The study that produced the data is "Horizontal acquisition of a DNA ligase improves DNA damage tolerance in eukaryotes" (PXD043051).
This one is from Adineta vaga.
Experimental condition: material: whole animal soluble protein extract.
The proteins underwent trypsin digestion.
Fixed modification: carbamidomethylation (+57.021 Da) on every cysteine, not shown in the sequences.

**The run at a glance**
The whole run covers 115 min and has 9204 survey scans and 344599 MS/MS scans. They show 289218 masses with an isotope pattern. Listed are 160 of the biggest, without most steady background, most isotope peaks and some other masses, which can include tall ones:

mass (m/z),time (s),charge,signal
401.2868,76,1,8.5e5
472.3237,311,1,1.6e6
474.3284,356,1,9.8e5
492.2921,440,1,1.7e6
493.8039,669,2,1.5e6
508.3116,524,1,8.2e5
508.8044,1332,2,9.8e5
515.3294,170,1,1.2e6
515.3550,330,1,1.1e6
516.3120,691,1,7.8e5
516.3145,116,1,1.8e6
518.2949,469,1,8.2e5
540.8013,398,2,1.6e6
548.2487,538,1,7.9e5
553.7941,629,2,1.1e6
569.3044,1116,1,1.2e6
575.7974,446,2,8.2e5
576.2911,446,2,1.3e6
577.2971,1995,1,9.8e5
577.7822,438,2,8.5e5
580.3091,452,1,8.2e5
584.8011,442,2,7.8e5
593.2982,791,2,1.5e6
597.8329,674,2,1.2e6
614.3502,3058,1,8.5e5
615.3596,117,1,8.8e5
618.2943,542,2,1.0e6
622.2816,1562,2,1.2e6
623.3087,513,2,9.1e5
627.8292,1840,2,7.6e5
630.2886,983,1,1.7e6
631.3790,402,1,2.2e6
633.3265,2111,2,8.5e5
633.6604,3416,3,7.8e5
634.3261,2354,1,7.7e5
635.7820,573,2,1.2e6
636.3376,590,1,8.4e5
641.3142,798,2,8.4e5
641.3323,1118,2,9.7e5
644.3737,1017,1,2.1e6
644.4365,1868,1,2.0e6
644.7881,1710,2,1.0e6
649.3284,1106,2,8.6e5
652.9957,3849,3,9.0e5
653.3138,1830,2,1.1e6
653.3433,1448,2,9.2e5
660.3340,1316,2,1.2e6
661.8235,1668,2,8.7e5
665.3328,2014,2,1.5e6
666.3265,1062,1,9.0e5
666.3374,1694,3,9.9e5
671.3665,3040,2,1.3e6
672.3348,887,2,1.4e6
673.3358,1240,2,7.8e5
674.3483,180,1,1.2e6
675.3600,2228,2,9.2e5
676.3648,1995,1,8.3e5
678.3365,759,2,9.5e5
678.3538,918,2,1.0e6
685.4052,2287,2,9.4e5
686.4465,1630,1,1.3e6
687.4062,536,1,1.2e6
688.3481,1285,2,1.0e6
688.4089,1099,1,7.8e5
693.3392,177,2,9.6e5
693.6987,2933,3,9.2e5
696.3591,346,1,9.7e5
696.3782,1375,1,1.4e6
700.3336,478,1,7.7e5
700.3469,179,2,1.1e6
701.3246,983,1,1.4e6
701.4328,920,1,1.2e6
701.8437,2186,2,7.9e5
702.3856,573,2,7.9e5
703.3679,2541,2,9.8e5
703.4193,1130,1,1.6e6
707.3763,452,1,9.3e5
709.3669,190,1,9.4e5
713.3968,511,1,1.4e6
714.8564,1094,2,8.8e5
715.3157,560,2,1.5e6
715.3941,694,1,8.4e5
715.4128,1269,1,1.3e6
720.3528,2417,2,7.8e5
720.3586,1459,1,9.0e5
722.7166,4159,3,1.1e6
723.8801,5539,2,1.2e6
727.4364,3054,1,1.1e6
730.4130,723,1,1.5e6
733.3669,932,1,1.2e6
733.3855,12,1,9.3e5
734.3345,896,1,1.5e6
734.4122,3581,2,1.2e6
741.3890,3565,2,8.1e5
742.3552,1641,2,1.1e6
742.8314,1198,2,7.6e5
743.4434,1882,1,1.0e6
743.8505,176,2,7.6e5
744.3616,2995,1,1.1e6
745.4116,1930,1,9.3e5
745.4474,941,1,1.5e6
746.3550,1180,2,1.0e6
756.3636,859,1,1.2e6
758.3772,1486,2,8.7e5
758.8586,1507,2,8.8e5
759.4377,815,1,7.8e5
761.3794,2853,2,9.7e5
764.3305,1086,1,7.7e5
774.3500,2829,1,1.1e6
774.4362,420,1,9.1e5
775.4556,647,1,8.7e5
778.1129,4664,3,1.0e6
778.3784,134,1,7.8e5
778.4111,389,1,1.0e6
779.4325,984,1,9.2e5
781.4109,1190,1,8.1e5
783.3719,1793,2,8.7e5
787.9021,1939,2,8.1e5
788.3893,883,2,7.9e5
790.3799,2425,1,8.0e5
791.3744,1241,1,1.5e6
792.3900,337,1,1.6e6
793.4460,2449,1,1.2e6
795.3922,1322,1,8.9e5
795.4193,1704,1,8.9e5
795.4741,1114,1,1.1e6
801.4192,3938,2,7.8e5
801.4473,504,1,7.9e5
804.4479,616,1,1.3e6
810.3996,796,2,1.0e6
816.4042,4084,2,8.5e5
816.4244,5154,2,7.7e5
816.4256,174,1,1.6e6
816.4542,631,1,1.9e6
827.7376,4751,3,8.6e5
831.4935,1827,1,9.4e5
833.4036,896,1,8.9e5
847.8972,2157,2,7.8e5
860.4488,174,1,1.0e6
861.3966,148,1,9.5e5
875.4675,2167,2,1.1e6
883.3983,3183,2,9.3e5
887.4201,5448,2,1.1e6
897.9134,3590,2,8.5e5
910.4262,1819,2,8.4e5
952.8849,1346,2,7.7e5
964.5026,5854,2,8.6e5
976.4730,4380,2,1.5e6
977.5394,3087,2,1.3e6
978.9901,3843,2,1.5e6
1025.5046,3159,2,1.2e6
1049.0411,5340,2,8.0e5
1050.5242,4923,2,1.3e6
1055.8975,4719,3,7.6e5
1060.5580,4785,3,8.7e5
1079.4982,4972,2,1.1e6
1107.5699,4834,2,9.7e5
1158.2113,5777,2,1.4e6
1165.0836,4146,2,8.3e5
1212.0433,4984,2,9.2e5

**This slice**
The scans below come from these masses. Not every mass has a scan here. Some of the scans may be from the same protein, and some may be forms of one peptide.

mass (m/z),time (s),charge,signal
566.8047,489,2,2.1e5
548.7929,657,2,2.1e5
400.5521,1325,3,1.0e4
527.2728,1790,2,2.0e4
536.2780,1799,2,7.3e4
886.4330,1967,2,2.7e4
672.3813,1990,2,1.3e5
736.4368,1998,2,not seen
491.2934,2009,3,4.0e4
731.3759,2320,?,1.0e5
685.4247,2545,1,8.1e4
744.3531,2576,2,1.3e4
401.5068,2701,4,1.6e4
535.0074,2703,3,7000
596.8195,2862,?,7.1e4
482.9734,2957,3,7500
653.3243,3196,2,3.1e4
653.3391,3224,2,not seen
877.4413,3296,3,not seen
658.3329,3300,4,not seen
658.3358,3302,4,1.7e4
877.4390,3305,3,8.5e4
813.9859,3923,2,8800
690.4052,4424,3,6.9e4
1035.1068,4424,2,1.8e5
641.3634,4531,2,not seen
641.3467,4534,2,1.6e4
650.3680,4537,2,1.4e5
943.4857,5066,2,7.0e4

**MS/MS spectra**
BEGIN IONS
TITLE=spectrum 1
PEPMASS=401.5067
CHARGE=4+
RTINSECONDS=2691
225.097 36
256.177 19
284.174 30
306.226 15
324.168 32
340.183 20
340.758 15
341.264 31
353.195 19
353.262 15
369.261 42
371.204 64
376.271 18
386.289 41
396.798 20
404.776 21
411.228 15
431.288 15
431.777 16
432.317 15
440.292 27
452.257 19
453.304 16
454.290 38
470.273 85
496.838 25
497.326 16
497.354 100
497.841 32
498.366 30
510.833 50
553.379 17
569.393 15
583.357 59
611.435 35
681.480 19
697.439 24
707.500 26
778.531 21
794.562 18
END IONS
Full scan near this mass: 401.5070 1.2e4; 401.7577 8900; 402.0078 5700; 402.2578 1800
Ions assigned:
- 225.10: SH internal
- 284.17: y2
- 324.17: VSH internal
- 341.26: a3
- 353.20: y3-H2O
- 369.26: b3
- 371.20: y3
- 411.23: PLEA internal
- 452.26: y4-H2O
- 454.29: b8^2+
- 470.27: y4
- 497.35: b4
- 510.83: b9^2+
- 583.36: y5
- 707.50: b6
Candidate: R(+14.02)VVKPLEALLVSHK
Confidence in the match: 75%
Close rivals: RVVK(+14.02)PLEALLVSHK (5%)
From: Uncharacterized protein (BJG266_LOCUS12084, A0A819BJF5, Adineta steineri), if the peptide is right

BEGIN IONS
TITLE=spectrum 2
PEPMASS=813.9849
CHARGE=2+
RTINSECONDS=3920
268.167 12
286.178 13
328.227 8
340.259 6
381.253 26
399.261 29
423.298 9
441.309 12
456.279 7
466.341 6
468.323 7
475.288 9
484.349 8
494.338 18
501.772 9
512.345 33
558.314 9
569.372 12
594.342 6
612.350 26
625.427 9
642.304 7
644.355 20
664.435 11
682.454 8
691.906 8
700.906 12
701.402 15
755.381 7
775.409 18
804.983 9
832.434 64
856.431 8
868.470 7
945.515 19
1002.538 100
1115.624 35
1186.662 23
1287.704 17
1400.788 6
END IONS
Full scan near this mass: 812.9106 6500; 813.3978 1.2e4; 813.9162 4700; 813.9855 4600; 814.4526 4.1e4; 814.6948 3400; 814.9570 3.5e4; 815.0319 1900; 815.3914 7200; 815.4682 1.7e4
Ions assigned:
- 268.17: LTA-H2O internal
- 286.18: LTA internal
- 340.26: b3
- 399.26: LLTA internal
- 423.30: b4-H2O
- 441.31: b4
- 475.29: y4
- 484.35: a5
- 494.34: b5-H2O
- 501.77: y9^2+
- 512.35: b5
- 558.31: y10^2+
- 594.34: y5-H2O
- 612.35: y5
- 625.43: b6
- 644.36: y12^2+
- 664.44: b7-H2O
- 682.45: b7
- 700.91: y13^2+
- 701.40: y13^2+ isotope
- 775.41: y6
- 804.98: prec-H2O^2+
- 832.43: y7
- 945.52: y8
- 1002.54: y9
- 1115.62: y10
- 1186.66: y11
- 1287.70: y12
- 1400.79: y13
Candidate: ILLTAIGIGYHNLTK
Confidence in the match: 99%
Close rivals: none
From: RNA 3'-terminal phosphate cyclase-like protein (QVE165_LOCUS9073, A0A813Z2N2, Adineta steineri)

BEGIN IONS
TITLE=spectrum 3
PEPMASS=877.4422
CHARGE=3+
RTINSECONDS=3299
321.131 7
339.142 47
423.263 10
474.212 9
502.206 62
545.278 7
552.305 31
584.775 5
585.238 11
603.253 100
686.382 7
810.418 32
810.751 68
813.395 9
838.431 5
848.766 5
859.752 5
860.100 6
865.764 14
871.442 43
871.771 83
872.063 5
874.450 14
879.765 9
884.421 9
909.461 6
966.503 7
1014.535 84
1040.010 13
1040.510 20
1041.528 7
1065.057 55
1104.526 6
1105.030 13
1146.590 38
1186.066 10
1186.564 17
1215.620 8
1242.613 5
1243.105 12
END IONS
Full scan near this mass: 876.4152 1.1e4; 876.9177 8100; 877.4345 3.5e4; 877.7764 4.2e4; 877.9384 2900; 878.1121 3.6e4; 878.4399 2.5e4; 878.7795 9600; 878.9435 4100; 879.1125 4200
Ions assigned: none made
Candidate: unassigned

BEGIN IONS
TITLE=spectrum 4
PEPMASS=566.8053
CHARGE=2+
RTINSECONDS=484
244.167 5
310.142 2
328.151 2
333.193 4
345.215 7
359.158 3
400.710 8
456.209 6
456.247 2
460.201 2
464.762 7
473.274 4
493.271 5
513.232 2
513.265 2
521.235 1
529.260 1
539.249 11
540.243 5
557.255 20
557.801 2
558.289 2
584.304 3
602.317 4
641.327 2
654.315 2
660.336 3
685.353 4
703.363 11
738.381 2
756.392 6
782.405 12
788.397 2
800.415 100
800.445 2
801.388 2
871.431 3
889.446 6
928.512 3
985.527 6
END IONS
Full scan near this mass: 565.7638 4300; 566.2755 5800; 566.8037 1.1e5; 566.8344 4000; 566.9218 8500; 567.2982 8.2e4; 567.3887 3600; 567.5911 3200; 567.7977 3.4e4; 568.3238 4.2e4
Ions assigned:
- 244.17: y2
- 310.14: PTE-H2O internal
- 328.15: PTE internal
- 333.19: b3
- 345.22: y3
- 359.16: TEQ internal
- 400.71: y7^2+
- 456.21: PTEQ internal
- 456.25: y4-NH3
- 464.76: y8^2+
- 473.27: y4
- 493.27: y9^2+
- 557.26: PTEQT internal
- 557.80: prec-H2O^2+
- 558.29: prec-NH3^2+
- 584.30: y5-H2O
- 602.32: y5
- 654.32: PTEQTP internal
- 660.34: b6
- 685.35: y6-H2O
- 703.36: y6
- 782.41: y7-H2O
- 788.40: b7
- 800.42: y7
- 871.43: b8-H2O
- 889.45: b8
- 928.51: y8
- 985.53: y9
Candidate: FGKPTEQTPK
Confidence in the match: 99%
Close rivals: none
From: a variant or close relative of Uncharacterized protein (BJG266_LOCUS12084, A0A819BJF5, Adineta steineri)

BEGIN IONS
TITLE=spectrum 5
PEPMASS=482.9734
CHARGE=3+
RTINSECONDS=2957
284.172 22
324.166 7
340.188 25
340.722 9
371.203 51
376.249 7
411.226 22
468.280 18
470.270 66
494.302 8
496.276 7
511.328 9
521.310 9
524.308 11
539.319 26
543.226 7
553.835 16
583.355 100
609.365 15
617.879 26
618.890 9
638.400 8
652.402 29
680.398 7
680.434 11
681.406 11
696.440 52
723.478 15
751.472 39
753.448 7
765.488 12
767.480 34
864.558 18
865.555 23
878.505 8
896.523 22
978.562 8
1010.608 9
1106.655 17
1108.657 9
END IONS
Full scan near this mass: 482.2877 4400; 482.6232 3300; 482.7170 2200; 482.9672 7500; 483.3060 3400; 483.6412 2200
Ions assigned:
- 284.17: y2
- 324.17: VSH internal
- 340.19: PLE internal
- 340.72: b6^2+
- 371.20: y3
- 411.23: PLEA internal
- 470.27: y4
- 524.31: PLEAL internal
- 553.84: y10^2+
- 583.36: y5
- 680.43: b6
- 696.44: y6
- 723.48: a7
- 751.47: b7
- 767.48: y7
- 864.56: b8
- 878.51: y8-H2O
- 896.52: y8
- 1106.66: y10
Candidate: VVK(+14.02)PLEALLVSHK
Confidence in the match: 50%
Close rivals: none
From: Uncharacterized protein (BJG266_LOCUS12084, A0A819BJF5, Adineta steineri), if the peptide is right

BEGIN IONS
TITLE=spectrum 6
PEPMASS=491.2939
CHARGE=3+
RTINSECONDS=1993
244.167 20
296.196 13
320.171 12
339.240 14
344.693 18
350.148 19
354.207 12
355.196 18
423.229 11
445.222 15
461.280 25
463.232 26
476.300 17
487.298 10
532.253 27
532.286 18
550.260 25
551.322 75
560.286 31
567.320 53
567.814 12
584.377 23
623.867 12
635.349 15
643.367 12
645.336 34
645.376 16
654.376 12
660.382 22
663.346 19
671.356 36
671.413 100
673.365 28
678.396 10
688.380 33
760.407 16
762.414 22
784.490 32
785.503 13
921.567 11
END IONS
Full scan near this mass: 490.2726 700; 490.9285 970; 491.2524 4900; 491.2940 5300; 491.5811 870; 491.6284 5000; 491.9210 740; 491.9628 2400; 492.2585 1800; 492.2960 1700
Ions assigned:
- 244.17: y2
- 339.24: b3
- 344.69: b6^2+
- 350.15: PDH internal
- 355.20: y3-NH3
- 461.28: y8^2+
- 463.23: LPDH internal
- 550.26: PDHIS internal
- 551.32: b5
- 560.29: PLPDH internal
- 567.32: y10^2+
- 584.38: y5
- 623.87: y11^2+
- 654.38: y6-NH3
- 660.38: a6
- 663.35: PDHISI internal
- 671.36: b6-NH3
- 671.41: y6
- 673.37: PLPDHI internal
- 688.38: b6
- 784.49: y7
- 921.57: y8
Candidate: KPLPDHISIVQPK
Confidence in the match: 99%
Close rivals: none
From: 40S ribosomal protein S3 (EDS130_LOCUS15747, A0A814I4Z5, Adineta ricciae)

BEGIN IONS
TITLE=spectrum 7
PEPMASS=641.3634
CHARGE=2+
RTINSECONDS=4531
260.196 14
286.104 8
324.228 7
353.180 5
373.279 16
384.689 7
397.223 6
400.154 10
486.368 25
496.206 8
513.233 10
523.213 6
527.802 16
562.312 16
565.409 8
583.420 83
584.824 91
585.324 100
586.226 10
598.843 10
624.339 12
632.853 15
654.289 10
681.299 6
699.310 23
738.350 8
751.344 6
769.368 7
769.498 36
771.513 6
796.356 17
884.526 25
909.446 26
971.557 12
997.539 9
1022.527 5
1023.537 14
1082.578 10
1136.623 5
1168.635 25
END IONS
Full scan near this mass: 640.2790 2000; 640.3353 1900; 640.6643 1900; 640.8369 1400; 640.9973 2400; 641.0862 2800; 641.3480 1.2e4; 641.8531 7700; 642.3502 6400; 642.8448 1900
Ions assigned:
- 260.20: y2
- 286.10: T(-18.01)SD internal
- 324.23: PLL internal
- 373.28: y3
- 397.22: WPL internal
- 486.37: y4
- 496.21: b5-NH3
- 513.23: b5
- 527.80: y9^2+
- 583.42: y5
- 584.82: y10^2+
- 585.32: y10^2+ isotope
- 632.85: prec-NH3^2+
- 681.30: b6-H2O
- 699.31: b6
- 769.50: y6
- 796.36: b7
- 884.53: y7
- 909.45: b8
- 971.56: y8
- 1022.53: b9
- 1168.64: y10
Candidate: LNT(-18.01)SDWPLLLK
Confidence in the match: 85%
Close rivals: none
From: Uncharacterized protein (BJG266_LOCUS12084, A0A819BJF5, Adineta steineri)

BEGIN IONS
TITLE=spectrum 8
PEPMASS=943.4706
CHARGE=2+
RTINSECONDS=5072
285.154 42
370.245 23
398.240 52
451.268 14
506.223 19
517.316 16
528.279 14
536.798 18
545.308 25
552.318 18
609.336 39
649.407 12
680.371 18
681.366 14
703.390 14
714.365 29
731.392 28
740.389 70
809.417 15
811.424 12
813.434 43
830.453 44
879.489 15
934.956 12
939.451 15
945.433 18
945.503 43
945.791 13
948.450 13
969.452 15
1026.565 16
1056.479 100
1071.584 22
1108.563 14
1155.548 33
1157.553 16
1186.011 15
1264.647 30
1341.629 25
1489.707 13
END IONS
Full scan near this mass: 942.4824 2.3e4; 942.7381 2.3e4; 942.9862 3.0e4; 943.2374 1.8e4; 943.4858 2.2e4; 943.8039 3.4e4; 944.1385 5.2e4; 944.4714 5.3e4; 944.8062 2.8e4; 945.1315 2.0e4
Ions assigned:
- 285.15: b3
- 370.25: a4
- 398.24: b4
- 451.27: y3
- 517.32: a5
- 528.28: b5-NH3
- 545.31: b5
- 552.32: y4
- 609.34: y5
- 680.37: y6
- 703.39: a6
- 714.37: b6-NH3
- 731.39: b6
- 809.42: y7
- 813.43: b7-NH3
- 830.45: b7
- 934.96: prec-NH3^2+
- 969.45: y8
- 1056.48: y9
- 1155.55: y10
- 1341.63: y11
Candidate: NIGIFWVSCEAGTYIR
Confidence in the match: 99%
Close rivals: none
From: Uncharacterized protein (BJG266_LOCUS12084, A0A819BJF5, Adineta steineri)

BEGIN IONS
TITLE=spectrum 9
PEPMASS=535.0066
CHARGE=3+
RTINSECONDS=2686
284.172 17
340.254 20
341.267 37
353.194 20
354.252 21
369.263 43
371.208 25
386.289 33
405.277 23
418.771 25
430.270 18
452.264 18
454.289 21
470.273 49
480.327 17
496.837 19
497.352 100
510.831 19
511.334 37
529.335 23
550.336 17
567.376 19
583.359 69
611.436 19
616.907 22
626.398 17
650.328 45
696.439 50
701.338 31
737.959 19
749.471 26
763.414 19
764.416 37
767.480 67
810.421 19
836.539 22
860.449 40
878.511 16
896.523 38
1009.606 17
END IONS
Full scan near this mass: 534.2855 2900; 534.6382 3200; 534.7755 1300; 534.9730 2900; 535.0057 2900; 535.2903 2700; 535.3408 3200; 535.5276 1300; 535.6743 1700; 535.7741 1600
Ions assigned:
- 284.17: y2
- 341.27: a3
- 353.19: y3-H2O
- 354.25: b6^2+
- 369.26: b3
- 371.21: y3
- 418.77: b7^2+
- 452.26: y4-H2O
- 454.29: b8^2+
- 470.27: y4
- 480.33: b4-NH3
- 497.35: b4
- 510.83: b9^2+
- 529.34: prec-NH3^3+
- 567.38: b10^2+
- 583.36: y5
- 616.91: b11^2+
- 696.44: y6
- 749.47: y7-H2O
- 767.48: y7
- 836.54: b7
- 878.51: y8-H2O
- 896.52: y8
- 1009.61: y9
Candidate: R(+14.02)VVKPLEALLVSHK
Confidence in the match: 85%
Close rivals: none
From: Uncharacterized protein (BJG266_LOCUS12084, A0A819BJF5, Adineta steineri)

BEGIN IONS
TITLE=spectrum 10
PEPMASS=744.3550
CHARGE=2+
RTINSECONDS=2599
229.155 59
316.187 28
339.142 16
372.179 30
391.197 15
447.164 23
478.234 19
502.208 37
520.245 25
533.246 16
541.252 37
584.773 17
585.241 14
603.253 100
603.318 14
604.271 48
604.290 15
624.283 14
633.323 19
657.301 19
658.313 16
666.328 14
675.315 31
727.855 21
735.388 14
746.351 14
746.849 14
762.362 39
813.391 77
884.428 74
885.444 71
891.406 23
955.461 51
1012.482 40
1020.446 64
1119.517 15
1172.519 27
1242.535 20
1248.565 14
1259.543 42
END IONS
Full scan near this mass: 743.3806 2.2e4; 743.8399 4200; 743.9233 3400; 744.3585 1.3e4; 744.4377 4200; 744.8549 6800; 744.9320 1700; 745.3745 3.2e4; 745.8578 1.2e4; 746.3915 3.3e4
Ions assigned:
- 229.16: y2
- 316.19: y3
- 339.14: b3
- 478.23: b9^2+
- 502.21: b4
- 533.25: y5
- 585.24: b5-H2O
- 603.25: b5
- 604.27: y6
- 657.30: y7-H2O
- 675.32: y7
- 813.39: b7
- 884.43: b8
- 885.44: y9
- 955.46: b9
- 1012.48: b10
- 1172.52: b11
- 1242.54: b12-NH3
- 1259.54: b12
Candidate: SNHYTPIAAGCSPL
Confidence in the match: 99%
Close rivals: none
From: a variant or close relative of Uncharacterized protein (BJG266_LOCUS12084, A0A819BJF5, Adineta steineri)

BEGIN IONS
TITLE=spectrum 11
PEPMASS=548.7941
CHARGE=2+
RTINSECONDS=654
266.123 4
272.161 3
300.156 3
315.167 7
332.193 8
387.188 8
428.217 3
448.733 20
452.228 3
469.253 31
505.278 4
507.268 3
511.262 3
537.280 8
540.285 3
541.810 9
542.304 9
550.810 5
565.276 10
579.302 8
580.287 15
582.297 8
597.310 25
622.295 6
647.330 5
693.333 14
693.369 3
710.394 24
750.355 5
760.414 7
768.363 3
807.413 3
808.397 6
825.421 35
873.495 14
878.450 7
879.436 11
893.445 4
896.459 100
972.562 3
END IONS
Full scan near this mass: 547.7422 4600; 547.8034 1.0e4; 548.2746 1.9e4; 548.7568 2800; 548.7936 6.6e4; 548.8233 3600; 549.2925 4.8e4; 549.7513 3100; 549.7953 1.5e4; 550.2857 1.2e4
Ions assigned:
- 266.12: QH internal
- 272.16: b3
- 300.16: IAD internal
- 315.17: y3-NH3
- 332.19: y3
- 387.19: b4
- 428.22: ADIQ internal
- 448.73: y8^2+
- 452.23: y4-NH3
- 469.25: y4
- 505.28: y9^2+
- 507.27: IQHQ internal
- 580.29: y5-NH3
- 597.31: y5
- 693.37: y6-NH3
- 710.39: y6
- 807.41: y7-H2O
- 808.40: y7-NH3
- 825.42: y7
- 878.45: y8-H2O
- 879.44: y8-NH3
- 893.45: b8
- 896.46: y8
Candidate: SIADIQHQGK
Confidence in the match: 99%
Close rivals: none
From: Uncharacterized protein (BJG266_LOCUS12084, A0A819BJF5, Adineta steineri)

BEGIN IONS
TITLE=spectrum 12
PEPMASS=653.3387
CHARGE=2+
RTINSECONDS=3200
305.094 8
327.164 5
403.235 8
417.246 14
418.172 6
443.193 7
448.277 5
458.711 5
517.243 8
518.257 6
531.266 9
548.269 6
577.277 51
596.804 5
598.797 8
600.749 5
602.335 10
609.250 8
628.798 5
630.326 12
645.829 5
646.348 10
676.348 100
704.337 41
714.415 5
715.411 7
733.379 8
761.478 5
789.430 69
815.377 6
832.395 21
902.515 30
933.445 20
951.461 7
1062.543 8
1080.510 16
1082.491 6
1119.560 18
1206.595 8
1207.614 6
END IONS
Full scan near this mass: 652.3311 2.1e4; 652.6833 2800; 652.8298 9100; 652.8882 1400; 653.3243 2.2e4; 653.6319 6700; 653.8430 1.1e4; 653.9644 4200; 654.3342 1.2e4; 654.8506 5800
Ions assigned:
- 305.09: SGC internal
- 417.25: y3
- 418.17: SGCL internal
- 517.24: b5
- 577.28: y4
- 602.34: a6
- 630.33: b6
- 676.35: y5
- 789.43: y6
- 902.52: y7
- 1062.54: y8
- 1119.56: y9
- 1206.60: y10
Candidate: VSGCLIVCIER
Confidence in the match: 99%
Close rivals: none
From: Uncharacterized protein (BJG266_LOCUS12084, A0A819BJF5, Adineta steineri)

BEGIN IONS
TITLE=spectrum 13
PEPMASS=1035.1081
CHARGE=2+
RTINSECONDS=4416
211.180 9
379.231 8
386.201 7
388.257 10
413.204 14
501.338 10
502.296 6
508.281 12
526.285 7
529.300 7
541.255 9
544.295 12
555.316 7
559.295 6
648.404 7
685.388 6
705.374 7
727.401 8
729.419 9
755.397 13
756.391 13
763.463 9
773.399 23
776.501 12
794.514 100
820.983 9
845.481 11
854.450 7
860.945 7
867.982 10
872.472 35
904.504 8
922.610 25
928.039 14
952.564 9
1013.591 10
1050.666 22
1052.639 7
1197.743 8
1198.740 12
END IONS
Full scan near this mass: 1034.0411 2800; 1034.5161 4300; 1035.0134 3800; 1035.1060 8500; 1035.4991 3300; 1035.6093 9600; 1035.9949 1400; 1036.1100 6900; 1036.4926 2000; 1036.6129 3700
Ions assigned:
- 388.26: y4
- 413.20: b4-H2O
- 501.34: y5
- 526.29: b5-H2O
- 544.30: b5
- 755.40: b8-H2O
- 763.46: y15^2+
- 773.40: b8
- 794.51: y8
- 854.45: b9-H2O
- 867.98: b17-H2O^2+
- 872.47: b9
- 922.61: y9
- 928.04: y18^2+
- 1050.67: y10
- 1197.74: y11
Candidate: TLESLTGAVFQKPPVIAAVK
Confidence in the match: 90%
Close rivals: none
From: Uncharacterized protein (BJG266_LOCUS12084, A0A819BJF5, Adineta steineri)

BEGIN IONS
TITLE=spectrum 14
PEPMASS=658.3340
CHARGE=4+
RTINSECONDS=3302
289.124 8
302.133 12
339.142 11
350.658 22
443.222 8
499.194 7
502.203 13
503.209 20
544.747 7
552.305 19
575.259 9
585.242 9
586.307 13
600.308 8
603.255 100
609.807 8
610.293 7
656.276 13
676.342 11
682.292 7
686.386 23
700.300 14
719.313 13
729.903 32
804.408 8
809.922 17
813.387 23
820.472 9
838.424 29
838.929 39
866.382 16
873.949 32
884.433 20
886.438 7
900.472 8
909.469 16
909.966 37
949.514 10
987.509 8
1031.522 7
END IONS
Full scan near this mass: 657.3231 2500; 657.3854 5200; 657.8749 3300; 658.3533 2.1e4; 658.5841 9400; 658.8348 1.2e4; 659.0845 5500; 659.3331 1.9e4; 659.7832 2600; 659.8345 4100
Against scan 10, the neutral mass is about 1142.61 Da heavier. The peaks in common include that scan's b3, b4, b5, b7 and b8.
Ions assigned:
- 302.13: b5^2+
- 339.14: b3
- 350.66: b6^2+
- 502.20: b4
- 552.31: y4
- 575.26: a5
- 585.24: b5-H2O
- 603.26: b5
- 682.29: b6-H2O
- 686.39: y11^2+
- 700.30: b6
- 729.90: y12^2+
- 809.92: y13^2+
- 813.39: b7
- 838.42: y14^2+
- 838.93: y14^2+ isotope
- 873.95: y15^2+
- 884.43: b8
- 900.47: y16-H2O^2+
- 909.47: y16^2+
Candidate: SNHYTPIAAGCSPLQRPIDE(+14.02)YVK
Confidence in the match: 75%
Close rivals: SNHYTPIAAGCSPLQRPID(+14.02)EYVK (5%)
From: a variant or close relative of Uncharacterized protein (BJG266_LOCUS12084, A0A819BJF5, Adineta steineri), if the peptide is right

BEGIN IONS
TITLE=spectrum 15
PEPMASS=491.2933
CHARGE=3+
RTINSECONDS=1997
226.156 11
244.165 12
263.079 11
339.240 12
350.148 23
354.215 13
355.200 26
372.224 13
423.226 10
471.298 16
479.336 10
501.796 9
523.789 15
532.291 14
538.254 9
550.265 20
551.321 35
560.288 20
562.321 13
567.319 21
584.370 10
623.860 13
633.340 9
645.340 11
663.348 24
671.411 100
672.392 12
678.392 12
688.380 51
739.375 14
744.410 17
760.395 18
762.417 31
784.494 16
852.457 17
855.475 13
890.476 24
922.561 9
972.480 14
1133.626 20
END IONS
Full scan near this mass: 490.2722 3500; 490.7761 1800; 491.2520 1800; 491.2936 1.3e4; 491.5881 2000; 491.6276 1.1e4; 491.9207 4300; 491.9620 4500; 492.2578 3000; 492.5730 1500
Same precursor as scan 6 and at about the same time. The peaks in common include scan 6's b5, b6, y2, y5, y6, y7, y10^2+ and y11^2+.
Ions assigned:
- 226.16: b2
- 244.17: y2
- 339.24: b3
- 350.15: PDH internal
- 354.22: y3-H2O
- 355.20: y3-NH3
- 372.22: y3
- 423.23: PLPD internal
- 471.30: y4
- 550.27: PDHIS internal
- 551.32: b5
- 567.32: y10^2+
- 584.37: y5
- 623.86: y11^2+
- 663.35: PDHISI internal
- 671.41: y6
- 672.39: y12^2+
- 688.38: b6
- 784.49: y7
- 1133.63: y10
Candidate: KPLPDHISIVQPK
Confidence in the match: 99%
Close rivals: none
From: 40S ribosomal protein S3 (EDS130_LOCUS15747, A0A814I4Z5, Adineta ricciae)

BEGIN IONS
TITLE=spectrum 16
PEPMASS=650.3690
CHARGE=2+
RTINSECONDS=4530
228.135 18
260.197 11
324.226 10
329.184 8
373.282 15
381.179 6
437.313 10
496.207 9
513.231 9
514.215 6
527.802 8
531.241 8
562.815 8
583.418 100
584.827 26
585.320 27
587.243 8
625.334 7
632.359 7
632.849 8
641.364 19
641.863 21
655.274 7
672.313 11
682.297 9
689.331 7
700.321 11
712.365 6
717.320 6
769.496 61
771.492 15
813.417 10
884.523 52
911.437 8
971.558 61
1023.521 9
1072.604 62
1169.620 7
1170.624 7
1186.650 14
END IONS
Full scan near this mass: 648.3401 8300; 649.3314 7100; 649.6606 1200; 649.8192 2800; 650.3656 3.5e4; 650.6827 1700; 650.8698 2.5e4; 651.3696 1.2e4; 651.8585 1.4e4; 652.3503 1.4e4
Relative to scan 7, the neutral mass is about 18.01 Da heavier. Shared peaks include scan 7's y2, y3, y5, y6, y7 and y8. Shifted by that mass: that scan's b5 to 531.24, b6 to 717.32, y10 to 1186.65.
Ions assigned:
- 228.14: b2
- 260.20: y2
- 324.23: PLL internal
- 329.18: b3
- 373.28: y3
- 437.31: PLLL internal
- 513.23: b5-H2O
- 514.22: b5-NH3
- 527.80: y9-H2O^2+
- 531.24: b5
- 583.42: y5
- 584.83: y10-H2O^2+
- 641.36: prec-H2O^2+
- 641.86: prec-H2O^2+ isotope
- 717.32: b6
- 769.50: y6
- 884.52: y7
- 971.56: y8
- 1023.52: b9-NH3
- 1072.60: y9
- 1169.62: y10-NH3
- 1170.62: y10-NH3 isotope
- 1186.65: y10
Candidate: LNTSDWPLLLK
Confidence in the match: 99%
Close rivals: none
From: Uncharacterized protein (BJG266_LOCUS12084, A0A819BJF5, Adineta steineri)

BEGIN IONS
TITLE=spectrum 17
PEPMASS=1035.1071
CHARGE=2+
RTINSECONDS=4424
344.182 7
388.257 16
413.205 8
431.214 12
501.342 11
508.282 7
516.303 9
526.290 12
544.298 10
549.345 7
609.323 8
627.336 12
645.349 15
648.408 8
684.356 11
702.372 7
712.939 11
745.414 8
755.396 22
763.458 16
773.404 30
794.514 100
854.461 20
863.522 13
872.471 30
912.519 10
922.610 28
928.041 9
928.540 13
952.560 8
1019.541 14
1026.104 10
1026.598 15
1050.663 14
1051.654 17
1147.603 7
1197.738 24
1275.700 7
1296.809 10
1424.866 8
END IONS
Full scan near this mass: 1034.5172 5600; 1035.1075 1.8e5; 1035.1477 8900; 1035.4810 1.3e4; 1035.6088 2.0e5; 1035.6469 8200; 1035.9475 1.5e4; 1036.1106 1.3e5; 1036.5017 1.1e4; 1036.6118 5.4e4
The same precursor as scan 13 and at about the same time. Recurring here: that scan's y4, y5, y8, y9, y10, y11, y15^2+ and y18^2+.
Ions assigned:
- 344.18: b3
- 388.26: y4
- 413.21: b4-H2O
- 431.21: b4
- 501.34: y5
- 516.30: a5
- 526.29: b5-H2O
- 544.30: b5
- 549.35: PPVIAA internal
- 627.34: b6-H2O
- 645.35: b6
- 684.36: b7-H2O
- 702.37: b7
- 712.94: y14^2+
- 745.41: a8
- 755.40: b8-H2O
- 763.46: y15^2+
- 773.40: b8
- 794.51: y8
- 854.46: b9-H2O
- 863.52: y17^2+
- 872.47: b9
- 912.52: b18^2+
- 922.61: y9
- 928.04: y18^2+
- 928.54: y18^2+ isotope
- 1019.54: b10
- 1026.10: prec-H2O^2+
- 1026.60: prec-NH3^2+
- 1050.66: y10
- 1147.60: b11
- 1197.74: y11
- 1275.70: b12
- 1296.81: y12
- 1424.87: y14
Candidate: TLESLTGAVFQKPPVIAAVK
Confidence in the match: 99%
Close rivals: none
From: Uncharacterized protein (BJG266_LOCUS12084, A0A819BJF5, Adineta steineri)

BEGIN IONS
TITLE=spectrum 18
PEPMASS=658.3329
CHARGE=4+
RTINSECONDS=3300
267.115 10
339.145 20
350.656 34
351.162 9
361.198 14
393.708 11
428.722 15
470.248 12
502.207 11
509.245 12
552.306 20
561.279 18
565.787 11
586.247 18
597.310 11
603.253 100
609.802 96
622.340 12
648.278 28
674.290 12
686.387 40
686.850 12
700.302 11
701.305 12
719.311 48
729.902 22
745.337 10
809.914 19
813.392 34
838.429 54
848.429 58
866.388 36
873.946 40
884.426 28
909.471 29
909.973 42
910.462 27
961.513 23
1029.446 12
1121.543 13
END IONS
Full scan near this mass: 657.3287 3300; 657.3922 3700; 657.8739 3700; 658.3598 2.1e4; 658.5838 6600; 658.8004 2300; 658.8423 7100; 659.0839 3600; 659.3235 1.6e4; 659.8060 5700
Against scan 10, the neutral mass is about 1142.61 Da heavier. Shared peaks include that scan's b3, b4, b5, b7 and b8.
Ions assigned:
- 339.15: b3
- 350.66: b6^2+
- 502.21: b4
- 552.31: y4
- 603.25: b5
- 686.39: y11^2+
- 700.30: b6
- 729.90: y12^2+
- 809.91: y13^2+
- 813.39: b7
- 838.43: y14^2+
- 848.43: y22^3+
- 873.95: y15^2+
- 884.43: b8
- 909.47: y16^2+
- 909.97: y16^2+ isotope
Candidate: SNHYTPIAAGCSPLQRPIDE(+14.02)YVK
Confidence in the match: 75%
Close rivals: SNHYTPIAAGCSPLQRPID(+14.02)EYVK (5%)
From: a variant or close relative of Uncharacterized protein (BJG266_LOCUS12084, A0A819BJF5, Adineta steineri), if the peptide is right

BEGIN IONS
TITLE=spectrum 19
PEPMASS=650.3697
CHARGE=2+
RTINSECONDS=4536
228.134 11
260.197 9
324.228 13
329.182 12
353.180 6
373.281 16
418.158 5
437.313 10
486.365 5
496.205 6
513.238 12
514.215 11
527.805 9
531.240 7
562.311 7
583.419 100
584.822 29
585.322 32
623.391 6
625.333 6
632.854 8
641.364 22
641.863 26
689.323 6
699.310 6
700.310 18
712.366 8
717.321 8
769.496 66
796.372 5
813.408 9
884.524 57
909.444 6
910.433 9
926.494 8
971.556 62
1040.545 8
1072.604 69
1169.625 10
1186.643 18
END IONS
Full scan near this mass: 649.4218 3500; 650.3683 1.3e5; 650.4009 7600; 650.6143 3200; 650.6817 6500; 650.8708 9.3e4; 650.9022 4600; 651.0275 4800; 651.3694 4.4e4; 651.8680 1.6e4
The same precursor as scan 16 and at about the same time. Recurring here: that scan's y2, y3, y5, y6, y7, y8, y9 and y10.
Ions assigned:
- 228.13: b2
- 260.20: y2
- 324.23: PLL internal
- 329.18: b3
- 373.28: y3
- 418.16: NTSD internal
- 437.31: PLLL internal
- 486.37: y4
- 514.22: b5-NH3
- 527.81: y9-H2O^2+
- 531.24: b5
- 583.42: y5
- 584.82: y10-H2O^2+
- 585.32: y10-H2O^2+ isotope
- 641.36: prec-H2O^2+
- 641.86: prec-H2O^2+ isotope
- 689.32: a6
- 699.31: b6-H2O
- 717.32: b6
- 769.50: y6
- 884.52: y7
- 909.44: b8-H2O
- 910.43: b8-NH3
- 971.56: y8
- 1040.55: b9
- 1072.60: y9
- 1169.63: y10-NH3
- 1186.64: y10
Candidate: LNTSDWPLLLK
Confidence in the match: 99%
Close rivals: none
From: Uncharacterized protein (BJG266_LOCUS12084, A0A819BJF5, Adineta steineri)

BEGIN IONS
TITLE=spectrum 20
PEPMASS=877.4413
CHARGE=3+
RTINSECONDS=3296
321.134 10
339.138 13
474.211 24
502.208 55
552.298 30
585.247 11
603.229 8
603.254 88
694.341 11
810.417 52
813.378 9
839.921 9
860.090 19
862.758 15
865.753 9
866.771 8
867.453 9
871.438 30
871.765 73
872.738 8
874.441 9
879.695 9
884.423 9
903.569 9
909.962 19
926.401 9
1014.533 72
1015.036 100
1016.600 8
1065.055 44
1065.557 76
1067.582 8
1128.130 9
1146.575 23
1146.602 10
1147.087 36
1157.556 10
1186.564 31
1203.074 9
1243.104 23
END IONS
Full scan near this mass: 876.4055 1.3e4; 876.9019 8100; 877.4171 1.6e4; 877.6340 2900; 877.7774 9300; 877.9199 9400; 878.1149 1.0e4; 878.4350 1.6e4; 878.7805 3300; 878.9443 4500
Ions assigned:
- 321.13: b3-H2O
- 339.14: b3
- 474.21: a4
- 502.21: b4
- 552.30: y4
- 585.25: b5-H2O
- 603.25: b5
- 810.42: y21^3+
- 813.38: b7
- 871.44: prec-H2O^3+
- 871.77: prec-NH3^3+
- 884.42: b8
- 1014.53: y18^2+
- 1015.04: y18^2+ isotope
- 1065.06: y19^2+
- 1065.56: y19^2+ isotope
- 1146.58: y20^2+
Candidate: SNHYTPIAAGCSPLQRPIDE(+14.02)YVK
Confidence in the match: 30%
Close rivals: none
From: a variant or close relative of Uncharacterized protein (BJG266_LOCUS12084, A0A819BJF5, Adineta steineri), if the peptide is right

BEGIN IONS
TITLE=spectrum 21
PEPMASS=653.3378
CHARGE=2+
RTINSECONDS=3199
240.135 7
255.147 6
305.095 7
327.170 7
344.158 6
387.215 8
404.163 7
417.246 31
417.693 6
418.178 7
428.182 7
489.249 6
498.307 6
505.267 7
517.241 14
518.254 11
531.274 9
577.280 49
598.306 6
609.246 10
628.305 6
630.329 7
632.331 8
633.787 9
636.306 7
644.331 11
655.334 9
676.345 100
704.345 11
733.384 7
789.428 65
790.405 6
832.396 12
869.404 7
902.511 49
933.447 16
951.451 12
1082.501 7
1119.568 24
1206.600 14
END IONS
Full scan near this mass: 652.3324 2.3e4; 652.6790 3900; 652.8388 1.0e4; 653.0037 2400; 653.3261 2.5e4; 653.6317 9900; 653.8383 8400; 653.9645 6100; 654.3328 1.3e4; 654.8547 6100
Same precursor as scan 12 and at about the same time. The peaks in common include scan 12's b6, y3, y4, y5, y6, y7, y9 and y10.
Ions assigned:
- 404.16: b4
- 417.25: y3
- 418.18: SGCL internal
- 489.25: a5
- 517.24: b5
- 577.28: y4
- 630.33: b6
- 644.33: prec-H2O^2+
- 676.35: y5
- 789.43: y6
- 902.51: y7
- 1119.57: y9
- 1206.60: y10
Candidate: VSGCLIVCIER
Confidence in the match: 99%
Close rivals: none
From: Uncharacterized protein (BJG266_LOCUS12084, A0A819BJF5, Adineta steineri)

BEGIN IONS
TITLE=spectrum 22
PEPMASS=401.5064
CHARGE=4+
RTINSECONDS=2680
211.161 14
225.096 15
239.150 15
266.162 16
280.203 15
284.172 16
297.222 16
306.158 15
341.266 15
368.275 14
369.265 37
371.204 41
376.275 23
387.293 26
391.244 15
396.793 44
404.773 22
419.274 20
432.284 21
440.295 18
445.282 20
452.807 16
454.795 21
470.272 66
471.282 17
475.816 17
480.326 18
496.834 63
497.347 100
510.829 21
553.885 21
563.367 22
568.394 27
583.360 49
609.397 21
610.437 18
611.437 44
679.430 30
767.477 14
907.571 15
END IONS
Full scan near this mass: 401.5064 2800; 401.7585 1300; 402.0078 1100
The same neutral mass as scan 9, in a different charge state and at about the same time. Recurring here: that scan's b3, b4, b9^2+, y2, y3, y4, y5 and y7.
Ions assigned:
- 266.16: y2-H2O
- 284.17: y2
- 341.27: a3
- 369.27: b3
- 371.20: y3
- 445.28: y12^3+
- 470.27: y4
- 480.33: b4-NH3
- 497.35: b4
- 510.83: b9^2+
- 583.36: y5
- 767.48: y7
- 907.57: b8
Candidate: R(+14.02)VVKPLEALLVSHK
Confidence in the match: 65%
Close rivals: RVVK(+14.02)PLEALLVSHK (10%); RVVKPLE(+14.02)ALLVSHK (5%)
From: Uncharacterized protein (BJG266_LOCUS12084, A0A819BJF5, Adineta steineri)

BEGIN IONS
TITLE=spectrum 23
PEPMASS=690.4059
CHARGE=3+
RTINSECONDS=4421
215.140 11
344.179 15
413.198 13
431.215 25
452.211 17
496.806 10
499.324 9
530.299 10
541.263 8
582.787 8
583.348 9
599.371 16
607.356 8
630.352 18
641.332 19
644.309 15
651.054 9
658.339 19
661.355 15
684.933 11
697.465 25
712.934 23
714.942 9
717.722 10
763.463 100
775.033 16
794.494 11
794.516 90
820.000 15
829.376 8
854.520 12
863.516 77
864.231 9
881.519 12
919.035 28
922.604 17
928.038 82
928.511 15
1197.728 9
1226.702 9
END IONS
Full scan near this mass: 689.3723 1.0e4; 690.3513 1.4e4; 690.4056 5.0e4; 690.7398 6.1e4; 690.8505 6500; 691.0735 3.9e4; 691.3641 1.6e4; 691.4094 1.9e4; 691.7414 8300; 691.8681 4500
Same neutral mass as scan 17, at another charge and at about the same time. Recurring here: that scan's b4, y8, y9, y11, y14^2+, y15^2+, y17^2+ and y18^2+.
Ions assigned:
- 215.14: b2
- 344.18: b3
- 413.20: b4-H2O
- 431.22: b4
- 599.37: y11^2+
- 697.47: y7
- 712.93: y14^2+
- 763.46: y15^2+
- 794.52: y8
- 820.00: y16^2+
- 854.52: y17-H2O^2+
- 863.52: y17^2+
- 919.04: y18-H2O^2+
- 922.60: y9
- 928.04: y18^2+
- 1197.73: y11
Candidate: TLESLTGAVFQKPPVIAAVK
Confidence in the match: 90%
Close rivals: none
From: Uncharacterized protein (BJG266_LOCUS12084, A0A819BJF5, Adineta steineri)

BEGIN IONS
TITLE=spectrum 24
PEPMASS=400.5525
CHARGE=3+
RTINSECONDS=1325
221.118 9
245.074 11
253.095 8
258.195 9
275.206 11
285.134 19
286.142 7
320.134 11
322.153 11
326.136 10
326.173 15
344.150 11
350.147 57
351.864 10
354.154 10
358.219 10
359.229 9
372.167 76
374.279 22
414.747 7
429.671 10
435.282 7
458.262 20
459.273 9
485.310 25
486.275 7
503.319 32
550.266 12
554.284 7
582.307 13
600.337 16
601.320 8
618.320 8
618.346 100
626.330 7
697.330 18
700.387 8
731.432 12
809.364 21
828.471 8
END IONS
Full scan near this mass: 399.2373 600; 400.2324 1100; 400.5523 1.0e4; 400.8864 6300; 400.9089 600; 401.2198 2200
Ions assigned:
- 275.21: y2
- 285.13: b2
- 322.15: HSP internal
- 326.17: PID internal
- 354.15: b3-H2O
- 372.17: b3
- 414.75: y7^2+
- 458.26: y8^2+
- 485.31: y4-H2O
- 503.32: y4
- 554.28: PIDDI internal
- 582.31: b5
- 600.34: y5-H2O
- 601.32: y5-NH3
- 618.35: y5
- 697.33: b6
- 731.43: y6
Candidate: FHSPIDDIKK
Confidence in the match: 99%
Close rivals: none
From: Uncharacterized protein (BJG266_LOCUS12084, A0A819BJF5, Adineta steineri)

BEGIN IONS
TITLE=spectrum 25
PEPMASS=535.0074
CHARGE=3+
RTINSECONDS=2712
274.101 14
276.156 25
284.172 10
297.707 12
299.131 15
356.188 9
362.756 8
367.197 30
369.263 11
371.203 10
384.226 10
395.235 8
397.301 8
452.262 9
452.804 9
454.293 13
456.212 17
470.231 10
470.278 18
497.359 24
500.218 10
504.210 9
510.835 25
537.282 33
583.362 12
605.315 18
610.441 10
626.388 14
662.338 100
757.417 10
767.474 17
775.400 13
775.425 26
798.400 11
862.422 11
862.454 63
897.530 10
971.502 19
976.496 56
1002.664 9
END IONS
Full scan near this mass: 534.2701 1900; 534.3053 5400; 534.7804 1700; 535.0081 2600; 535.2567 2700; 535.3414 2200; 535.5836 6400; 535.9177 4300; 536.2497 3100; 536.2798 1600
The same precursor as scan 9 and at about the same time. Shared peaks include that scan's b4, b8^2+, b9^2+, y2, y3, y4, y5 and y7.
Ions assigned:
- 284.17: y2
- 297.71: b5^2+
- 369.26: b3
- 371.20: y3
- 452.26: y4-H2O
- 454.29: b8^2+
- 470.28: y4
- 497.36: b4
- 510.84: b9^2+
- 583.36: y5
- 767.47: y7
- 1002.66: b9-H2O
Candidate: R(+14.02)VVKPLEALLVSHK
Confidence in the match: 85%
Close rivals: none
From: Uncharacterized protein (BJG266_LOCUS12084, A0A819BJF5, Adineta steineri)

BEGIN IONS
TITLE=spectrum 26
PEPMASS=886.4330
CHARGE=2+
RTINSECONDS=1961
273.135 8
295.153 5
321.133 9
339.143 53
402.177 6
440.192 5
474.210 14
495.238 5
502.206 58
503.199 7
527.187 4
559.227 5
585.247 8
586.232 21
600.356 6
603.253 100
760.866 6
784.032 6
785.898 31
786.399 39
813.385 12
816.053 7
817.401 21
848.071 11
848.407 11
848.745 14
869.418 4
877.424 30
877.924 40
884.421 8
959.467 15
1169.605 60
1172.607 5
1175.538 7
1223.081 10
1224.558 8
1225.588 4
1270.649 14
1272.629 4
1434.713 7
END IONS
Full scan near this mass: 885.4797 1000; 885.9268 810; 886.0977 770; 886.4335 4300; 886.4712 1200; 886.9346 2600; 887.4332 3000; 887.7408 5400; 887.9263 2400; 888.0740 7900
Compared with scan 10, this peptide measures about 284.16 Da heavier. The peaks in common include scan 10's b3, b4, b5, b7 and b8. Shifted by that mass: scan 10's y3 to 600.36 (y5 here), y5 to 817.40 (y7 here), y7 to 959.47 (y9 here), y9 to 1169.61 (y11 here).
Ions assigned:
- 321.13: b3-H2O
- 339.14: b3
- 402.18: HYT internal
- 474.21: a4
- 502.21: b4
- 585.25: b5-H2O
- 586.23: b5-NH3
- 600.36: y5
- 603.25: b5
- 785.90: y14^2+
- 786.40: y14^2+ isotope
- 813.39: b7
- 817.40: y7
- 877.42: prec-H2O^2+
- 877.92: prec-NH3^2+
- 884.42: b8
- 959.47: y9
- 1169.61: y11
- 1270.65: y12
Candidate: SNHYTPIAAGCSPLQR
Confidence in the match: 99%
Close rivals: none
From: a variant or close relative of Uncharacterized protein (BJG266_LOCUS12084, A0A819BJF5, Adineta steineri)

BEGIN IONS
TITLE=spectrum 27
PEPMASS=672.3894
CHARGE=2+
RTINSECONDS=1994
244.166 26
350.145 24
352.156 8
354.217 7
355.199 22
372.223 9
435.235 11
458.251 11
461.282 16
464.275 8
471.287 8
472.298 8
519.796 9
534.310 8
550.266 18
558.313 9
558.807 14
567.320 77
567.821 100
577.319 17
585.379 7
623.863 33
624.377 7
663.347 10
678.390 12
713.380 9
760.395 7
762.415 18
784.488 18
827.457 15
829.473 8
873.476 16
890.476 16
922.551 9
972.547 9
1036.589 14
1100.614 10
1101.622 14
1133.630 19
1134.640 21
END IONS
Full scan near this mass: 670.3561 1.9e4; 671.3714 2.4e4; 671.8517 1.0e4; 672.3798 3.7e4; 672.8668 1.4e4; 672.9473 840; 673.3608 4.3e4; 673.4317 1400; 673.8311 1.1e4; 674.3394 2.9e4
Against scan 15, this peptide measures about 128.09 Da lighter. The peaks in common include that scan's y2, y3, y4, y7, y10, y10^2+ and y11^2+.
Ions assigned:
- 244.17: y2
- 350.15: PDH internal
- 355.20: y3-NH3
- 372.22: y3
- 461.28: y8^2+
- 471.29: y4
- 550.27: PDHIS internal
- 558.31: y10-H2O^2+
- 558.81: y10-NH3^2+
- 567.32: y10^2+
- 567.82: y10^2+ isotope
- 623.86: y11^2+
- 663.35: PDHISI internal
- 760.40: b7
- 784.49: y7
- 873.48: b8
- 972.55: b9
- 1036.59: y9
- 1100.61: b10
- 1101.62: b10 isotope
- 1133.63: y10
- 1134.64: y10 isotope
Candidate: PLPDHISIVQPK
Confidence in the match: 99%
Close rivals: none
From: 40S ribosomal protein S3 (EDS130_LOCUS15747, A0A814I4Z5, Adineta ricciae)

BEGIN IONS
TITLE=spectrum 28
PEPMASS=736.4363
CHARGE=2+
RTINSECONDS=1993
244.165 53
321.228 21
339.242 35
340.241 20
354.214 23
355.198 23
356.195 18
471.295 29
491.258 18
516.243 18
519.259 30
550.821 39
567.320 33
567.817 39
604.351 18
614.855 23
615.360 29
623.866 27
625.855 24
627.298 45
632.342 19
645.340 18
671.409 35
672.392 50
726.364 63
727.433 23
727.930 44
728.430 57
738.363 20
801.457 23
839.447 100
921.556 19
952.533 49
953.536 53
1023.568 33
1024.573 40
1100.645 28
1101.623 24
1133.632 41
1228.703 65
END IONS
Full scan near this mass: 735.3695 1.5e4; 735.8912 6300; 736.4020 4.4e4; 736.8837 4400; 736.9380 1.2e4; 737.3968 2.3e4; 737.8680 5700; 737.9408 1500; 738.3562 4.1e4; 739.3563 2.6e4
The same neutral mass as scan 15, in a different charge state and at about the same time. The peaks in common include scan 15's b3, y2, y4, y6, y10, y10^2+, y11^2+ and y12^2+.
Ions assigned:
- 244.17: y2
- 321.23: b3-H2O
- 339.24: b3
- 354.21: y3-H2O
- 355.20: y3-NH3
- 471.30: y4
- 550.82: b10^2+
- 567.32: y10^2+
- 567.82: y10^2+ isotope
- 614.86: b11^2+
- 615.36: y11-NH3^2+
- 623.87: y11^2+
- 671.41: y6
- 672.39: y12^2+
- 727.43: prec-H2O^2+
- 727.93: prec-NH3^2+
- 728.43: prec-NH3^2+ isotope
- 801.46: b7
- 921.56: y8
- 1100.65: b10
- 1133.63: y10
- 1228.70: b11
Candidate: KPLPDHISIVQPK
Confidence in the match: 99%
Close rivals: none
From: 40S ribosomal protein S3 (EDS130_LOCUS15747, A0A814I4Z5, Adineta ricciae)

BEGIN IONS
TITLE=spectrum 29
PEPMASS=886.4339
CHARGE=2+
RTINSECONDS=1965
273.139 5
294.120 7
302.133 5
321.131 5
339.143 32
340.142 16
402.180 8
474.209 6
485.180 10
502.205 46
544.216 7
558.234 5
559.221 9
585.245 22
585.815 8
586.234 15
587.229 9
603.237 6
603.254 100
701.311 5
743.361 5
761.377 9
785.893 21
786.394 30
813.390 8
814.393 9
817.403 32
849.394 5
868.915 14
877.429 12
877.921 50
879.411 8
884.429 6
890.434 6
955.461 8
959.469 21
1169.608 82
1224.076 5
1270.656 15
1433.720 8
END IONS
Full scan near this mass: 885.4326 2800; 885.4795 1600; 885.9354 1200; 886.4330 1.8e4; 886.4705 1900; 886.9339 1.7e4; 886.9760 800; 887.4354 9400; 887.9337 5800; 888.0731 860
The same precursor as scan 26 and at about the same time. Shared peaks include that scan's b5, b7, b8, y7, y9, y11, y12 and y14^2+.
Ions assigned:
- 321.13: b3-H2O
- 339.14: b3
- 402.18: HYT internal
- 474.21: a4
- 485.18: b4-NH3
- 502.21: b4
- 585.25: b5-H2O
- 586.23: b5-NH3
- 603.25: b5
- 743.36: y6-NH3
- 785.89: y14^2+
- 786.39: y14^2+ isotope
- 813.39: b7
- 817.40: y7
- 877.43: prec-H2O^2+
- 877.92: prec-NH3^2+
- 884.43: b8
- 955.46: b9
- 959.47: y9
- 1169.61: y11
- 1270.66: y12
- 1433.72: y13
Candidate: SNHYTPIAAGCSPLQR
Confidence in the match: 90%
Close rivals: none
From: a variant or close relative of Uncharacterized protein (BJG266_LOCUS12084, A0A819BJF5, Adineta steineri)

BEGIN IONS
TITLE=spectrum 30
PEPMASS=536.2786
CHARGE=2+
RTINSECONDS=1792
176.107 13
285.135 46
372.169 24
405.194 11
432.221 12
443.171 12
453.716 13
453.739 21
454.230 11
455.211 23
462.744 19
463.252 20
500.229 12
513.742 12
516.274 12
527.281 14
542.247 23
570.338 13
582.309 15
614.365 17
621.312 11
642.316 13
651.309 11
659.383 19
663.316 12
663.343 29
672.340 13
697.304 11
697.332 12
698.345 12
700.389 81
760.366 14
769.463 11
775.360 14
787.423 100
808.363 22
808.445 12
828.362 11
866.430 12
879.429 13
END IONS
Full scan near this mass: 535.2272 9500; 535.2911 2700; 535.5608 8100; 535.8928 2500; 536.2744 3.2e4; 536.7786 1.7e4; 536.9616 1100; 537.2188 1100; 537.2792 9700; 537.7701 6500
Against scan 24, the neutral mass is about 128.09 Da lighter. Shared peaks include that scan's b2, b3, b5 and b6.
Ions assigned:
- 285.14: b2
- 372.17: b3
- 453.74: y8-H2O^2+
- 454.23: y8-NH3^2+
- 462.74: y8^2+
- 582.31: b5
- 697.33: b6
- 700.39: y6
- 787.42: y7
Candidate: FHSPIDDIK
Confidence in the match: 99%
Close rivals: none
From: Uncharacterized protein (BJG266_LOCUS12084, A0A819BJF5, Adineta steineri)

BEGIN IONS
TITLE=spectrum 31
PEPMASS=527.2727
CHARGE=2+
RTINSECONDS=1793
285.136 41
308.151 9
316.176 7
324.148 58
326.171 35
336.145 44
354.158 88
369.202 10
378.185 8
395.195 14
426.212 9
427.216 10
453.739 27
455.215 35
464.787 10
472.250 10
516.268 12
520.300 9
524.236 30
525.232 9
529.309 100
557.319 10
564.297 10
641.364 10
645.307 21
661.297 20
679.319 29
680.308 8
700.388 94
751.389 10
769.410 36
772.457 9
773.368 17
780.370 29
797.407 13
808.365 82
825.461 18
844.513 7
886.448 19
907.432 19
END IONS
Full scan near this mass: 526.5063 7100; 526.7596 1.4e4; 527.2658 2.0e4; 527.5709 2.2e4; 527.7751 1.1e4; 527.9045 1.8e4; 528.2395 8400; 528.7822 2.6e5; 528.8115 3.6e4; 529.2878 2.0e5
Compared with scan 30, the neutral mass is about 18.01 Da lighter. Shared peaks include scan 30's b2 and y6. Moved by the same mass, divided by the ion's charge: that scan's b3 to 354.16, b5 to 564.30, b6 to 679.32, y7 to 769.41, y8^2+ to 453.74.
Ions assigned:
- 285.14: b2
- 326.17: PID internal
- 336.15: b3-H2O
- 354.16: b3
- 395.20: S(-18.01)PID internal
- 453.74: y8^2+
- 564.30: b5
- 679.32: b6
- 700.39: y6
- 751.39: y7-H2O
- 769.41: y7
- 907.43: b8
Candidate: FHS(-18.01)PIDDIK
Confidence in the match: 90%
Close rivals: none
From: Uncharacterized protein (BJG266_LOCUS12084, A0A819BJF5, Adineta steineri)

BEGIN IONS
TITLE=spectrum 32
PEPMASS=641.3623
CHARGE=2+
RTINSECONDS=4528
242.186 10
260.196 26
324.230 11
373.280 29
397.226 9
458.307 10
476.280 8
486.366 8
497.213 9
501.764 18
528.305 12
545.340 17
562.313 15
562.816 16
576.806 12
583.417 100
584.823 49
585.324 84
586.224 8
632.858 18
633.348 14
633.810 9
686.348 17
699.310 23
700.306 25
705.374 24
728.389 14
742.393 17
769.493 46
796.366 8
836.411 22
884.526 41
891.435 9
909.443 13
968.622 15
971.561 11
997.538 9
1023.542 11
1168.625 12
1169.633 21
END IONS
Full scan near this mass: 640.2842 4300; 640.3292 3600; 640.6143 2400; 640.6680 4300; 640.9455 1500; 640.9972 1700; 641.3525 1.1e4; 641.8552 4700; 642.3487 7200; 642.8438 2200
The same precursor as scan 7 and at about the same time. Recurring here: scan 7's y3, y4, y5, y6, y7, y8, y10 and y10^2+.
Ions assigned:
- 242.19: y2-H2O
- 260.20: y2
- 324.23: PLL internal
- 373.28: y3
- 397.23: WPL internal
- 486.37: y4
- 583.42: y5
- 584.82: y10^2+
- 632.86: prec-NH3^2+
- 699.31: b6
- 769.49: y6
- 796.37: b7
- 884.53: y7
- 891.44: b8-H2O
- 909.44: b8
- 971.56: y8
- 1168.63: y10
Candidate: LNT(-18.01)SDWPLLLK
Confidence in the match: 85%
Close rivals: none
From: Uncharacterized protein (BJG266_LOCUS12084, A0A819BJF5, Adineta steineri)

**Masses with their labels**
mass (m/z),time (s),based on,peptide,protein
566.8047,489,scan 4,FGKPTEQTPK,a variant or close relative of Uncharacterized protein (A0A819BJF5)
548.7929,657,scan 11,SIADIQHQGK,Uncharacterized protein (A0A819BJF5)
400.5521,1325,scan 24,FHSPIDDIKK,Uncharacterized protein (A0A819BJF5)
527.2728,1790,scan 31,FHS(-18.01)PIDDIK,Uncharacterized protein (A0A819BJF5)
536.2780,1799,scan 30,FHSPIDDIK,Uncharacterized protein (A0A819BJF5)
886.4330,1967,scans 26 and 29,SNHYTPIAAGCSPLQR,a variant or close relative of Uncharacterized protein (A0A819BJF5)
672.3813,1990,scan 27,PLPDHISIVQPK,40S ribosomal protein S3 (A0A814I4Z5)
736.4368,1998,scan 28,KPLPDHISIVQPK,40S ribosomal protein S3 (A0A814I4Z5)
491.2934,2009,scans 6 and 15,KPLPDHISIVQPK,40S ribosomal protein S3 (A0A814I4Z5)
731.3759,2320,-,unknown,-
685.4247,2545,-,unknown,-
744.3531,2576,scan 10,SNHYTPIAAGCSPL,a variant or close relative of Uncharacterized protein (A0A819BJF5)
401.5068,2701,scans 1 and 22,R(+14.02)VVKPLEALLVSHK (uncertain),"Uncharacterized protein (A0A819BJF5), if the peptide is right"
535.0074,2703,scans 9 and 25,R(+14.02)VVKPLEALLVSHK,Uncharacterized protein (A0A819BJF5)
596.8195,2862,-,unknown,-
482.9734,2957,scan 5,VVK(+14.02)PLEALLVSHK (uncertain),"Uncharacterized protein (A0A819BJF5), if the peptide is right"
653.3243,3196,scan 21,VSGCLIVCIER,Uncharacterized protein (A0A819BJF5)
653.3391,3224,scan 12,VSGCLIVCIER,Uncharacterized protein (A0A819BJF5)
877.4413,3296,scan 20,SNHYTPIAAGCSPLQRPIDE(+14.02)YVK (only a guess),"a variant or close relative of Uncharacterized protein (A0A819BJF5), if the peptide is right"
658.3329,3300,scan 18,SNHYTPIAAGCSPLQRPIDE(+14.02)YVK (uncertain),"a variant or close relative of Uncharacterized protein (A0A819BJF5), if the peptide is right"
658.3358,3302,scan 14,SNHYTPIAAGCSPLQRPIDE(+14.02)YVK (uncertain),"a variant or close relative of Uncharacterized protein (A0A819BJF5), if the peptide is right"
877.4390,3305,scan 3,unknown,-
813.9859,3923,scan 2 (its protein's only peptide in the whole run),ILLTAIGIGYHNLTK,RNA 3'-terminal phosphate cyclase-like protein (A0A813Z2N2) (rests on one peptide)
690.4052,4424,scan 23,TLESLTGAVFQKPPVIAAVK,Uncharacterized protein (A0A819BJF5)
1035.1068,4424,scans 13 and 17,TLESLTGAVFQKPPVIAAVK,Uncharacterized protein (A0A819BJF5)
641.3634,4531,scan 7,LNT(-18.01)SDWPLLLK,Uncharacterized protein (A0A819BJF5)
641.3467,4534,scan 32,LNT(-18.01)SDWPLLLK,Uncharacterized protein (A0A819BJF5)
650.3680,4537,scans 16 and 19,LNTSDWPLLLK,Uncharacterized protein (A0A819BJF5)
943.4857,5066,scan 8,NIGIFWVSCEAGTYIR,Uncharacterized protein (A0A819BJF5)

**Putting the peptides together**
- Scans 4, 7, 8, 9, 10, 11, 12, 13, 16, 17, 19, 21, 22, 23, 24, 25, 26, 29, 30, 31 and 32: 11 peptides of Uncharacterized protein (BJG266_LOCUS12084, A0A819BJF5, Adineta steineri) or of its close relatives. Scans 1, 5, 14, 18 and 20 may belong here too.
- Scans 6, 15, 27 and 28: 2 peptides of 40S ribosomal protein S3 (EDS130_LOCUS15747, A0A814I4Z5, Adineta ricciae). These scans cover residues 204-216 of its 268 residues.